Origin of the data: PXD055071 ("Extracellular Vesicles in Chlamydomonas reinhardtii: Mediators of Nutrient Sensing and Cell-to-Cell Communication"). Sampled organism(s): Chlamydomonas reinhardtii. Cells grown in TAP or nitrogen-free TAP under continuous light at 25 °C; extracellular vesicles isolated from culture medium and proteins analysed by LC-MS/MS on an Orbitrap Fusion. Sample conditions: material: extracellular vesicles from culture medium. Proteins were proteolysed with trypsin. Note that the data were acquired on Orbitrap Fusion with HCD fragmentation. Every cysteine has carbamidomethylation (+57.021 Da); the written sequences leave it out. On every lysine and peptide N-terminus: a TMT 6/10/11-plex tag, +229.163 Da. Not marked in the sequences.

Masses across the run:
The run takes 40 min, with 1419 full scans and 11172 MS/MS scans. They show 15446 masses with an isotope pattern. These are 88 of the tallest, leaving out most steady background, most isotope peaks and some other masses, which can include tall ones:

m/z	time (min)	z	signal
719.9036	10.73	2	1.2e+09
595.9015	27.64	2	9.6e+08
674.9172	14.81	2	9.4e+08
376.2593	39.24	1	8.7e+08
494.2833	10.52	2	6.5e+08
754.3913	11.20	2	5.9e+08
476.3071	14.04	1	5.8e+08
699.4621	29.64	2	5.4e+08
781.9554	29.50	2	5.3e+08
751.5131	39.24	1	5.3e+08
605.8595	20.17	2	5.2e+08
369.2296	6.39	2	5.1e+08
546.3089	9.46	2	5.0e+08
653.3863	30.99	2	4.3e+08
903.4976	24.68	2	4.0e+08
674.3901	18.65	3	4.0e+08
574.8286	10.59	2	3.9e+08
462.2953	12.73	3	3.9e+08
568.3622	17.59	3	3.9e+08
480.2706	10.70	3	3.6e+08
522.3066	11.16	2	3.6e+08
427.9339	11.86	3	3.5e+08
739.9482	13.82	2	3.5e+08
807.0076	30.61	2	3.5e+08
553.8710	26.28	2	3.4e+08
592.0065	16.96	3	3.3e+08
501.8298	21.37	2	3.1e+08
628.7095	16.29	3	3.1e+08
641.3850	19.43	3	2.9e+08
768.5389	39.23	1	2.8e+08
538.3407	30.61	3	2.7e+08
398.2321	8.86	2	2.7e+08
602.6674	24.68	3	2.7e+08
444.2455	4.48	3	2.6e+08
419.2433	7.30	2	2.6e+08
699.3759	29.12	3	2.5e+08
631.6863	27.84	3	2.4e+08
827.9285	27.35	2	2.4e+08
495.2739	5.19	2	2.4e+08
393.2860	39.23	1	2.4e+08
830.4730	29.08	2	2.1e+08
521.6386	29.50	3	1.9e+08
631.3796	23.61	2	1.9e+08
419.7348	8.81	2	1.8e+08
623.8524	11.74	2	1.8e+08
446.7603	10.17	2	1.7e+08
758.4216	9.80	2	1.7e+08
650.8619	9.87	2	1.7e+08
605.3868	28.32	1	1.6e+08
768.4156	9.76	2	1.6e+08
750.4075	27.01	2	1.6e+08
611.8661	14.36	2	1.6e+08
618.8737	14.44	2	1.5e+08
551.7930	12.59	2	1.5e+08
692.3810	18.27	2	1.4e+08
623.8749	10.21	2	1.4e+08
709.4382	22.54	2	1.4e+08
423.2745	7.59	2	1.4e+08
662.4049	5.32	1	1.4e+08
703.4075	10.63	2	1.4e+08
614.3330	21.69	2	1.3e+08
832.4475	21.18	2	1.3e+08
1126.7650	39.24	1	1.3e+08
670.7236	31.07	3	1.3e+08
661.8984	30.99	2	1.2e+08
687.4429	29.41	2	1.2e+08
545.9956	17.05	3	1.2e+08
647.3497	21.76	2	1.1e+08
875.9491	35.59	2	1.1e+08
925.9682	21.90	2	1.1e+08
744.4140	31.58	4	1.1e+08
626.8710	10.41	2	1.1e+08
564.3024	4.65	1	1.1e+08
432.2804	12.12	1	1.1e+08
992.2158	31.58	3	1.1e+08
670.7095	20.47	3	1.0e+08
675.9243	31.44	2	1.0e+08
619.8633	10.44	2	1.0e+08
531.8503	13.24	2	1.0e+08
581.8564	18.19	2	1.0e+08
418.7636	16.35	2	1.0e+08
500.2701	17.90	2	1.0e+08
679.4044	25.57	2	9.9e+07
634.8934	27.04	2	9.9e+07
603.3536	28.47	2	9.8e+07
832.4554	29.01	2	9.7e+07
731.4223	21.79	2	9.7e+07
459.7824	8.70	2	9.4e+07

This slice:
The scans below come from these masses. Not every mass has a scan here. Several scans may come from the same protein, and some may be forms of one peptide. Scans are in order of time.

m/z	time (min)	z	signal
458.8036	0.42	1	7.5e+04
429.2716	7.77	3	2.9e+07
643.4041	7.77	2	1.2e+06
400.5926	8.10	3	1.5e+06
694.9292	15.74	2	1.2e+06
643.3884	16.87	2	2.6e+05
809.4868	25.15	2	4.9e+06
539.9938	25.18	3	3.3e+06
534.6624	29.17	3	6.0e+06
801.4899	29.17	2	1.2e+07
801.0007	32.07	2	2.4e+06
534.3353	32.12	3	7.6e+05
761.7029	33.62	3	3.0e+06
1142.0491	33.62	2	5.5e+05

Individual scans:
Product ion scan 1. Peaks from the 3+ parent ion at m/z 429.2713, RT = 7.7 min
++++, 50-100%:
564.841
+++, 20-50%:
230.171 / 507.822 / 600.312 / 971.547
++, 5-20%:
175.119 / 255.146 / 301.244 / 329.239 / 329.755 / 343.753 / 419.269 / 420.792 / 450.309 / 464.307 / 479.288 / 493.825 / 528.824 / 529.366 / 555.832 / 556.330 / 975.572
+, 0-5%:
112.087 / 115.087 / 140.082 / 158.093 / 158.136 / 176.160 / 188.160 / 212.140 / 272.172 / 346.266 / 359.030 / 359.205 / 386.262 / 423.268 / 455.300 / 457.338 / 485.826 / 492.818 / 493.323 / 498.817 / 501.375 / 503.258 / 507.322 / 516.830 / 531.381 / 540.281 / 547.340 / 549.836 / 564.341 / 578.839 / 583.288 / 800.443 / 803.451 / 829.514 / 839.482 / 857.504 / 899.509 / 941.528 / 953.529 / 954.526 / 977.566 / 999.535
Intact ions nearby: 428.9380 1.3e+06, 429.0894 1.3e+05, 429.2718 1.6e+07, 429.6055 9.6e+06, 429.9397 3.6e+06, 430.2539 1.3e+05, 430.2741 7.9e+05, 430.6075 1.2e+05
Fragment ions: y1 +R (175.119) | y2 +P (272.172) | y3 +S (359.205) | y5 +GS (503.258) | y6 +P (600.312) | y7++ +K (479.288) | b1 +V (329.239) | b2++ +K (343.753) | b4++ +PG (420.792) | b5++ +S (464.307) | b6++ +S (507.822) | y1-NH3 (158.093) | y2-NH3 (255.146) | y6-NH3 (583.288) | b5-H2O++ (455.300) | b6-H2O++ (498.817) | b7-H2O++ (547.340) | a1 (301.244) | p-H2O+++ (423.268) | immonium R-NH3 (112.087) | intact tag (230.171)
Top hit: VKPGSSPR [0.99]

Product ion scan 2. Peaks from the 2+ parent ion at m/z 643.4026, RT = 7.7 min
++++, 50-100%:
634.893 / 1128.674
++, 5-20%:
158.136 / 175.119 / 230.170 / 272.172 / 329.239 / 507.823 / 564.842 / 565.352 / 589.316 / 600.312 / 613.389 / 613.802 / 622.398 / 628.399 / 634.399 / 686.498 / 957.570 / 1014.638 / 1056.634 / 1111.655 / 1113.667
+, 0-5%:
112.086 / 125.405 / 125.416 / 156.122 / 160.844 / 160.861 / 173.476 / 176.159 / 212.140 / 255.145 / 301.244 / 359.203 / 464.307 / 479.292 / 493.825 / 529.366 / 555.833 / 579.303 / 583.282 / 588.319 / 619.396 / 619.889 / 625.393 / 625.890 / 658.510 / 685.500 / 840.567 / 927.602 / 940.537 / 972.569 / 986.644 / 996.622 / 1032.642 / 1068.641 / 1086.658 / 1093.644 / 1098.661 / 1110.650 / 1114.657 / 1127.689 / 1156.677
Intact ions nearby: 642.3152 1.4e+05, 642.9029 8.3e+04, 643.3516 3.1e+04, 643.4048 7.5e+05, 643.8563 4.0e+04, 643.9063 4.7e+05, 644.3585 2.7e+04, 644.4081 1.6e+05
Same neutral mass as scan 1, at another charge and at about the same time. Shared peaks include scan 1's b1, b5++, b6++, y1, y2, y3, y6 and y7++.
Fragment ions: y1 +R (175.119) | y2 +P (272.172) | y3 +S (359.203) | y6 +PGS (600.312) | y7 +K (957.570) | y7++ (479.292) | b1 +V (329.239) | b2 +K (686.498) | b4 +PG (840.567) | b5 +S (927.602) | b5++ (464.307) | b6 +S (1014.638) | b6++ (507.823) | y2-NH3 (255.145) | y6-NH3 (583.282) | y7-NH3 (940.537) | b6-H2O (996.622) | a1 (301.244) | a2 (658.510) | a6 (986.644) | p-H2O++ (634.399) | p-NH3++ (634.893) | immonium R-NH3 (112.086) | intact tag (230.170)
Top hit: VKPGSSPR [0.99]

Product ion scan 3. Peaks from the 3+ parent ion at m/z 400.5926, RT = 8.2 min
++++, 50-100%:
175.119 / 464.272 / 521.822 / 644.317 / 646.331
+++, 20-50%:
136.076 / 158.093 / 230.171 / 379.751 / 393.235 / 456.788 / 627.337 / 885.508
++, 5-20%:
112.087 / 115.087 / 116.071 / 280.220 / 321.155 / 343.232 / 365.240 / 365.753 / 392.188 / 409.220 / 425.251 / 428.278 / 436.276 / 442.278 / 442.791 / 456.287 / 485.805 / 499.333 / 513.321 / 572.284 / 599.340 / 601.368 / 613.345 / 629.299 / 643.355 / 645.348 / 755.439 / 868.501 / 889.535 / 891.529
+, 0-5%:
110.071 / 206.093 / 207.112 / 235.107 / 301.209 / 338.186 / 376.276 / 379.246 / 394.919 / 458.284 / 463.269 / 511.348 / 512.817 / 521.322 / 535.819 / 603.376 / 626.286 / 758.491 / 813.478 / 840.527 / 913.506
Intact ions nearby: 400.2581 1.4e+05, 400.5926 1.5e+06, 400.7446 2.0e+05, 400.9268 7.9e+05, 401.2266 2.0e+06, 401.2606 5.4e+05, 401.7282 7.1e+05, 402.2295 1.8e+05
Fragment ions: y1 +R (175.119) | y4 +PGL (442.278) | y6 +GN (613.345) | b3 +KGN (758.491) | b3++ (379.751) | b4++ +P (428.278) | b5++ +G (456.788) | y1-NH3 (158.093) | y4-NH3 (425.251) | p-NH3+++ (394.919) | immonium R-NH3 (112.087) | intact tag (230.171)
Top hit: KGNPGLR [0.98]

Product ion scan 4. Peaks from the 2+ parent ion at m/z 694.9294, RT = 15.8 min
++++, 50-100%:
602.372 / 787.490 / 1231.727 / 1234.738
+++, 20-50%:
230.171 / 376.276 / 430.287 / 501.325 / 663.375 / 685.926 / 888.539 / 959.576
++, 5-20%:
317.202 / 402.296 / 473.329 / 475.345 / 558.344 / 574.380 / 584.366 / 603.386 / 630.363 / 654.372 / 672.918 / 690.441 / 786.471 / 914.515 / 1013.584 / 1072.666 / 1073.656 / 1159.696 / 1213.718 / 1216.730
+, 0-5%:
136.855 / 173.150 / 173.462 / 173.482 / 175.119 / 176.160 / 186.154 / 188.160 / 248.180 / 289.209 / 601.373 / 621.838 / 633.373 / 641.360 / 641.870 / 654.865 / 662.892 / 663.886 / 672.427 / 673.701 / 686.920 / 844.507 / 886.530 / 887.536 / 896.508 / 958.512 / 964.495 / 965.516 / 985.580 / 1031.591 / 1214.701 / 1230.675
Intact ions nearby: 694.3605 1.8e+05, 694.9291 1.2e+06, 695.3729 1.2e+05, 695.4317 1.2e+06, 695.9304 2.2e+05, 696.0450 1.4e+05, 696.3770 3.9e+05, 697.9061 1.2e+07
Fragment ions: y1 +K (376.276) | y2 +V (475.345) | y4 +SQ (690.441) | y5 +P (787.490) | y6 +T (888.539) | y7 +A (959.576) | y8 +L (1072.666) | b1 +S (317.202) | b2 +L (430.287) | b3 +A (501.325) | b4 +T (602.372) | b7 +PSQ (914.515) | b8 +V (1013.584) | y4-H2O (672.427) | b4-H2O (584.366) | b7-H2O (896.508) | a1 (289.209) | a2 (402.296) | a3 (473.329) | a4 (574.380) | p-H2O++ (685.926) | intact tag (230.171)
Top hit: SLATPSQVK [0.99]

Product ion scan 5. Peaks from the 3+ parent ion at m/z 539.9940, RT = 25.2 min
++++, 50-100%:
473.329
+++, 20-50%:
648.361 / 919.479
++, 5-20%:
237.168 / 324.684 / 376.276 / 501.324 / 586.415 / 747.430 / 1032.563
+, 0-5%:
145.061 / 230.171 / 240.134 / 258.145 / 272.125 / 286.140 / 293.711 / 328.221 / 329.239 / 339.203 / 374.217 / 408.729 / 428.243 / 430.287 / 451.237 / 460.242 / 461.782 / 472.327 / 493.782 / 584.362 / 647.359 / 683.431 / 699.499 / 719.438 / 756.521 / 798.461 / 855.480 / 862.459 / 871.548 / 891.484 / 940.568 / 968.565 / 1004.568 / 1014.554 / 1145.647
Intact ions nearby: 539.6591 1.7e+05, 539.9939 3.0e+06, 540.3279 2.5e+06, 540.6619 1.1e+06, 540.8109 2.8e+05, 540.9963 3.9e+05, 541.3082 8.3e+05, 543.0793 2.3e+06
Fragment ions: y1 +K (376.276) | y2 +P (473.329) | y2++ (237.168) | y3 +L (586.415) | y3++ (293.711) | y4 +L (699.499) | y5 +G (756.521) | y6 +N[Deamidated] (871.548) | b1 +V (329.239) | b2 +T (430.287) | b3 +A (501.324) | b4 +M[Oxidation] (648.361) | b5 +V (747.430) | b6 +N[Deamidated] (862.459) | b7 +G (919.479) | b8 +L (1032.563) | b9 +L (1145.647) | b4-CH4SO (584.362) | b5-CH4SO (683.431) | b6-CH4SO (798.461) | b7-CH4SO (855.480) | b8-CH4SO (968.565) | b8-H2O (1014.554) | a5 (719.438) | a7 (891.484) | a8 (1004.568) | internal VN[Deamidated]G (272.125) | internal N[Deamidated]GL (286.140) | intact tag (230.171)
Top hit: VTAM[Oxidation]VN[Deamidated]GLLPK [0.99]

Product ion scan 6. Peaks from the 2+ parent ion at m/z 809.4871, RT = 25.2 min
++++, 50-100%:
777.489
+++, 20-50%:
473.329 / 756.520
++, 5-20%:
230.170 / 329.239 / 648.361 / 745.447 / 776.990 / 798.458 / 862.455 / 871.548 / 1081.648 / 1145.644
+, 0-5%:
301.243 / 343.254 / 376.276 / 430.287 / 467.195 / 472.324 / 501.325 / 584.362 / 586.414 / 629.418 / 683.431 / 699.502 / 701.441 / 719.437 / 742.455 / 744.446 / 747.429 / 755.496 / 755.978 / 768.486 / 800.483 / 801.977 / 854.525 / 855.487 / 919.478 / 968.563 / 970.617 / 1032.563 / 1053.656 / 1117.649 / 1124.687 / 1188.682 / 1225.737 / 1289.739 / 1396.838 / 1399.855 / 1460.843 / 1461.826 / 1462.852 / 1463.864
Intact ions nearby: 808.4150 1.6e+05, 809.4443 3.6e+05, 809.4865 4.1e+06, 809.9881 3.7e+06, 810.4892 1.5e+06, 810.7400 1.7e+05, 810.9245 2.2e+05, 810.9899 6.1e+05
The same neutral mass as scan 5, at another charge and at about the same time. Shared peaks include that scan's b8, b9, y1, y2, y3, y4, y5 and y6.
Fragment ions: y1 +K (376.276) | y2 +P (473.329) | y3 +L (586.414) | y4 +L (699.502) | y5 +G (756.520) | y6 +N[Deamidated] (871.548) | y7 +V (970.617) | y8 +M[Oxidation] (1117.649) | y9 +A (1188.682) | y10 +T (1289.739) | b1 +V (329.239) | b2 +T (430.287) | b3 +A (501.325) | b4 +M[Oxidation] (648.361) | b5 +V (747.429) | b6 +N[Deamidated] (862.455) | b7 +G (919.478) | b8 +L (1032.563) | b9 +L (1145.644) | y6-NH3 (854.525) | y8-CH4SO (1053.656) | y9-CH4SO (1124.687) | y10-CH4SO (1225.737) | b4-CH4SO (584.362) | b5-CH4SO (683.431) | b6-CH4SO (798.458) | b8-CH4SO (968.563) | b9-CH4SO (1081.648) | a1 (301.243) | a5 (719.437) | p-CH4SO++ (777.489) | p-H2O++ (800.483) | intact tag (230.170)
Top hit: VTAM[Oxidation]VN[Deamidated]GLLPK [0.99]

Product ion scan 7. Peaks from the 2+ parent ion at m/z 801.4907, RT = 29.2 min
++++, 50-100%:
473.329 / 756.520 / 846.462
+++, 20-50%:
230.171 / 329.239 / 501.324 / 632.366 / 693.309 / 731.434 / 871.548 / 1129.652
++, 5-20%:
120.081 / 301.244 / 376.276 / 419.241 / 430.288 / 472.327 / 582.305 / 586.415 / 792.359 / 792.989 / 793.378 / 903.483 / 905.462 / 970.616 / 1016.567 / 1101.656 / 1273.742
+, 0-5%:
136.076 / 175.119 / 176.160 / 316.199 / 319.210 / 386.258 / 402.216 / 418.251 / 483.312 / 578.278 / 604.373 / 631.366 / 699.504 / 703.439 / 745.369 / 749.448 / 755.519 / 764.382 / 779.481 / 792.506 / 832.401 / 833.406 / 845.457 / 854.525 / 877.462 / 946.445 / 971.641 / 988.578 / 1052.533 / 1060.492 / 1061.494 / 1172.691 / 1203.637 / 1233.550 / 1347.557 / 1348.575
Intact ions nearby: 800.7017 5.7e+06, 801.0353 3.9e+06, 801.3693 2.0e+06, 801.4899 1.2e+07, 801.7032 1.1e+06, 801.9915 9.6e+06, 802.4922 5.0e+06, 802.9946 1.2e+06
Against scan 6, this peptide measures about 15.99 Da lighter. The peaks in common include that scan's b3, y1, y2, y3, y4, y5, y6 and y7. Moved by the same mass: that scan's b4 to 632.366, b5 to 731.434, b6 to 846.462, b7 to 903.483, b8 to 1016.567.
Fragment ions: y1 +K (376.276) | y2 +P (473.329) | y3 +L (586.415) | y4 +L (699.504) | y5 +G (756.520) | y6 +N[Deamidated] (871.548) | y7 +V (970.616) | y8 +M (1101.656) | y9 +A (1172.691) | y10 +T (1273.742) | b1 +V (329.239) | b2 +T (430.288) | b3 +A (501.324) | b4 +M (632.366) | b5 +V (731.434) | b6 +N[Deamidated] (846.462) | b7 +G (903.483) | b8 +L (1016.567) | b9 +L (1129.652) | y6-NH3 (854.525) | b3-H2O (483.312) | a1 (301.244) | a4 (604.373) | a5 (703.439) | a8 (988.578) | intact tag (230.171)
Top hit: VTAMVN[Deamidated]GLLPK [0.99]

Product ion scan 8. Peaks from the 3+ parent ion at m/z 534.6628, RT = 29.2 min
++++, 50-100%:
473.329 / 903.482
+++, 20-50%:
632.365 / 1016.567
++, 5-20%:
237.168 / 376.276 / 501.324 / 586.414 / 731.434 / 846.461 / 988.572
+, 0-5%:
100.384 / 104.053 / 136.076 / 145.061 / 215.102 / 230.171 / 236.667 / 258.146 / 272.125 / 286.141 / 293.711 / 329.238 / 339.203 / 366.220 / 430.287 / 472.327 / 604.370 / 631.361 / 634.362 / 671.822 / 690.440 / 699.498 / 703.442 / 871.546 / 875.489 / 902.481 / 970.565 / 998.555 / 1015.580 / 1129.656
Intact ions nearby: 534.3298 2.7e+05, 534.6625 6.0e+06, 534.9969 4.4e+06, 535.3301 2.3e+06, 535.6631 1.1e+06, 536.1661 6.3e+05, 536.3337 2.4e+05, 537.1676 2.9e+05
Same neutral mass as scan 7, at another charge and at about the same time. Recurring here: that scan's b7, b8, b9, y1, y2, y3, y4 and y6.
Fragment ions: y1 +K (376.276) | y2 +P (473.329) | y2++ (237.168) | y3 +L (586.414) | y3++ (293.711) | y4 +L (699.498) | y6 +N[Deamidated]G (871.546) | b1 +V (329.238) | b2 +T (430.287) | b3 +A (501.324) | b4 +M (632.365) | b5 +V (731.434) | b6 +N[Deamidated] (846.461) | b7 +G (903.482) | b8 +L (1016.567) | b9 +L (1129.656) | b8-H2O (998.555) | a4 (604.370) | a5 (703.442) | a7 (875.489) | a8 (988.572) | internal VN[Deamidated] (215.102) | internal VN[Deamidated]G (272.125) | internal N[Deamidated]GL (286.141) | immonium M (104.053) | intact tag (230.171)
Top hit: VTAMVN[Deamidated]GLLPK [0.99]

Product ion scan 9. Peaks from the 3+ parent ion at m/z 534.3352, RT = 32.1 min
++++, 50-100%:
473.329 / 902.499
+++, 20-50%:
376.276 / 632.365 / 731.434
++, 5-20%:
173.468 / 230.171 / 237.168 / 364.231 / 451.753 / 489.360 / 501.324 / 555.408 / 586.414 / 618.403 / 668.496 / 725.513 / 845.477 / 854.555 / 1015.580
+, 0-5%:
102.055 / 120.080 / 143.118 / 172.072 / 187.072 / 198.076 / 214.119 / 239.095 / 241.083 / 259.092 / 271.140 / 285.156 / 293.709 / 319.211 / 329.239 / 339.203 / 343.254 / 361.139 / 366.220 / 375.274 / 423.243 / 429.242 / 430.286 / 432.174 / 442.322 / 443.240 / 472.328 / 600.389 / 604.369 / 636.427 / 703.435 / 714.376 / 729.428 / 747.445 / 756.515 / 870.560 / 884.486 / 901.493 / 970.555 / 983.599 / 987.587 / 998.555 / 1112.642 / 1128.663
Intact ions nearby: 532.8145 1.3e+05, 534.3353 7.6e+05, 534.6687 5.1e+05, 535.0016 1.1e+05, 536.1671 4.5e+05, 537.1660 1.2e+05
Relative to scan 8, this peptide measures about 0.98 Da lighter. Recurring here: scan 8's b3, b4, b5, y1, y2, y2++, y3 and y3++. Shifted by that mass: that scan's b6 to 845.477, b7 to 902.499, b8 to 1015.580, b9 to 1128.663, y6 to 870.560.
Fragment ions: y1 +K (376.276) | y2 +P (473.329) | y2++ (237.168) | y3 +L (586.414) | y3++ (293.709) | y5 +GL (756.515) | y6 +N (870.560) | b1 +V (329.239) | b2 +T (430.286) | b3 +A (501.324) | b4 +M (632.365) | b5 +V (731.434) | b6 +N (845.477) | b7 +G (902.499) | b8 +L (1015.580) | b9 +L (1128.663) | b7-H2O (884.486) | b8-NH3 (998.555) | a4 (604.369) | a5 (703.435) | a8 (987.587) | internal NG (172.072) | internal VN (214.119) | internal VNG (271.140) | internal NGL (285.156) | intact tag (230.171)
Top hit: VTAMVNGLLPK [0.99]

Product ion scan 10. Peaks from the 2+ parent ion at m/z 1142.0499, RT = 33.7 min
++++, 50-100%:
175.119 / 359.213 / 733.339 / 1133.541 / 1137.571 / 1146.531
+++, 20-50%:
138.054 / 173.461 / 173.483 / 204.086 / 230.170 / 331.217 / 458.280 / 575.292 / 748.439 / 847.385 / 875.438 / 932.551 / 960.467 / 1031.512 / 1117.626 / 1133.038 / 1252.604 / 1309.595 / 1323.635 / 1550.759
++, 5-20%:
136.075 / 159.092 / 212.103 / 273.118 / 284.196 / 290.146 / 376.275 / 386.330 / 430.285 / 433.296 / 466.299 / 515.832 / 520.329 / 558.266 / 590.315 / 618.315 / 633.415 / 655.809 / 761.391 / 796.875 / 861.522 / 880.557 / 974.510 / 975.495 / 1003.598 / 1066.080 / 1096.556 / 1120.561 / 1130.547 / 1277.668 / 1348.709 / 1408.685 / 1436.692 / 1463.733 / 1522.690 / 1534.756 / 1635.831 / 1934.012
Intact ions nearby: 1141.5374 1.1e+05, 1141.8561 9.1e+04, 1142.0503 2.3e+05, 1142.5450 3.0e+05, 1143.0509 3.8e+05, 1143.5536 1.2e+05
Fragment ions: y1 +R (175.119) | y2 +D (290.146) | y4 +WV (575.292) | y6 +SV (761.391) | y7 +N (875.438) | y8 +V (974.510) | y9 +Y (1137.571) | y10 +D (1252.604) | y11 +A (1323.635) | y13 +NL (1550.759) | b1 +E (359.213) | b2 +V (458.280) | b3 +C (618.315) | b4 +D (733.339) | b5 +N (847.385) | b6 +L (960.467) | b7 +A (1031.512) | b8 +D (1146.531) | b9 +Y (1309.595) | b11 +VN (1522.690) | y2-NH3 (273.118) | y4-NH3 (558.266) | a1 (331.217) | a2 (430.285) | a3 (590.315) | p-H2O++ (1133.038) | p-NH3++ (1133.541) | immonium Y (136.075) | immonium W (159.092) | intact tag (230.170)
Top hit: EVCDNLADYVNSVWVDR [0.99]

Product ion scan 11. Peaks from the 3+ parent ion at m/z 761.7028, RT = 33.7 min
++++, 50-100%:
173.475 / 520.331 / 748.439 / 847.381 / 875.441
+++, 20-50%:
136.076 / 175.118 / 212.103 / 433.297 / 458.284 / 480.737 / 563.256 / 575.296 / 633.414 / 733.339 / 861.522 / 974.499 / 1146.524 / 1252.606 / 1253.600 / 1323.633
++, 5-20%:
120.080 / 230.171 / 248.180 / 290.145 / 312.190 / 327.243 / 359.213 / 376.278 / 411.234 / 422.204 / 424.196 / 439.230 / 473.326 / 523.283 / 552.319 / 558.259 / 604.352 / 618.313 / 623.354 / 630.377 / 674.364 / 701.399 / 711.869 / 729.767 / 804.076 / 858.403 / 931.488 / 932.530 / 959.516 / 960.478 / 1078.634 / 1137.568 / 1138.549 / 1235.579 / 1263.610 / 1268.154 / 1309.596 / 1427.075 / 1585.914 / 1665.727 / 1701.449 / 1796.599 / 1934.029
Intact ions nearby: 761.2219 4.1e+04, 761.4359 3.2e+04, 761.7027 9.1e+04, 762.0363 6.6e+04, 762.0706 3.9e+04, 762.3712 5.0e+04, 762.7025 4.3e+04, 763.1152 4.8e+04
Same neutral mass as scan 10, in a different charge state and at about the same time. The peaks in common include that scan's y1, y2, y4, y7, y8, y9, y10 and y11.
Fragment ions: y1 +R (175.118) | y2 +D (290.145) | y4 +WV (575.296) | y5 +V (674.364) | y7 +NS (875.441) | y8 +V (974.499) | y9 +Y (1137.568) | y10 +D (1252.606) | y11 +A (1323.633) | b1 +E (359.213) | b2 +V (458.284) | b3 +C (618.313) | b4 +D (733.339) | b5 +N (847.381) | b6 +L (960.478) | b8 +AD (1146.524) | b9 +Y (1309.596) | y4-NH3 (558.259) | y7-NH3 (858.403) | y10-NH3 (1235.579) | immonium Y (136.076) | intact tag (230.171) | y10 iso1 (1253.600)
Top hit: EVCDNLADYVNSVWVDR [0.99]

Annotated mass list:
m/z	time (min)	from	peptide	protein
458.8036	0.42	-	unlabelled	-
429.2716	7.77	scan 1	VKPGSSPR	Pherophorin domain-containing protein (A8IYF5)
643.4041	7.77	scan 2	VKPGSSPR	Pherophorin domain-containing protein (A8IYF5)
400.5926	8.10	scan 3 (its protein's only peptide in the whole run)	KGNPGLR	Acyl-CoA oxidase (A0A2K3CS90) (rests on one peptide)
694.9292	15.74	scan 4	SLATPSQVK	Pherophorin domain-containing protein (A8IYF5)
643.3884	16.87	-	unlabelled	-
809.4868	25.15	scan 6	VTAM[Oxidation]VN[Deamidated]GLLPK	Pherophorin domain-containing protein (A8IYF5)
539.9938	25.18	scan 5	VTAM[Oxidation]VN[Deamidated]GLLPK	Pherophorin domain-containing protein (A8IYF5)
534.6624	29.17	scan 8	VTAMVN[Deamidated]GLLPK	Pherophorin domain-containing protein (A8IYF5)
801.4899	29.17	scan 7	VTAMVN[Deamidated]GLLPK	Pherophorin domain-containing protein (A8IYF5)
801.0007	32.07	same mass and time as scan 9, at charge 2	VTAMVNGLLPK	Pherophorin domain-containing protein (A8IYF5)
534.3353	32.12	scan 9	VTAMVNGLLPK	Pherophorin domain-containing protein (A8IYF5)
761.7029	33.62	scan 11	EVCDNLADYVNSVWVDR	Pherophorin domain-containing protein (A8IYF5)
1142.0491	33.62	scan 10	EVCDNLADYVNSVWVDR	Pherophorin domain-containing protein (A8IYF5)

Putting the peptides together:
- Scans 1, 2, 4, 5, 6, 7, 8, 9, 10 and 11: 4 peptides of Pherophorin domain-containing protein (CHLRE_12g549000v5, A8IYF5). These scans cover residues 92-102, 237-253, 265-273 and 367-374 of its 493 residues.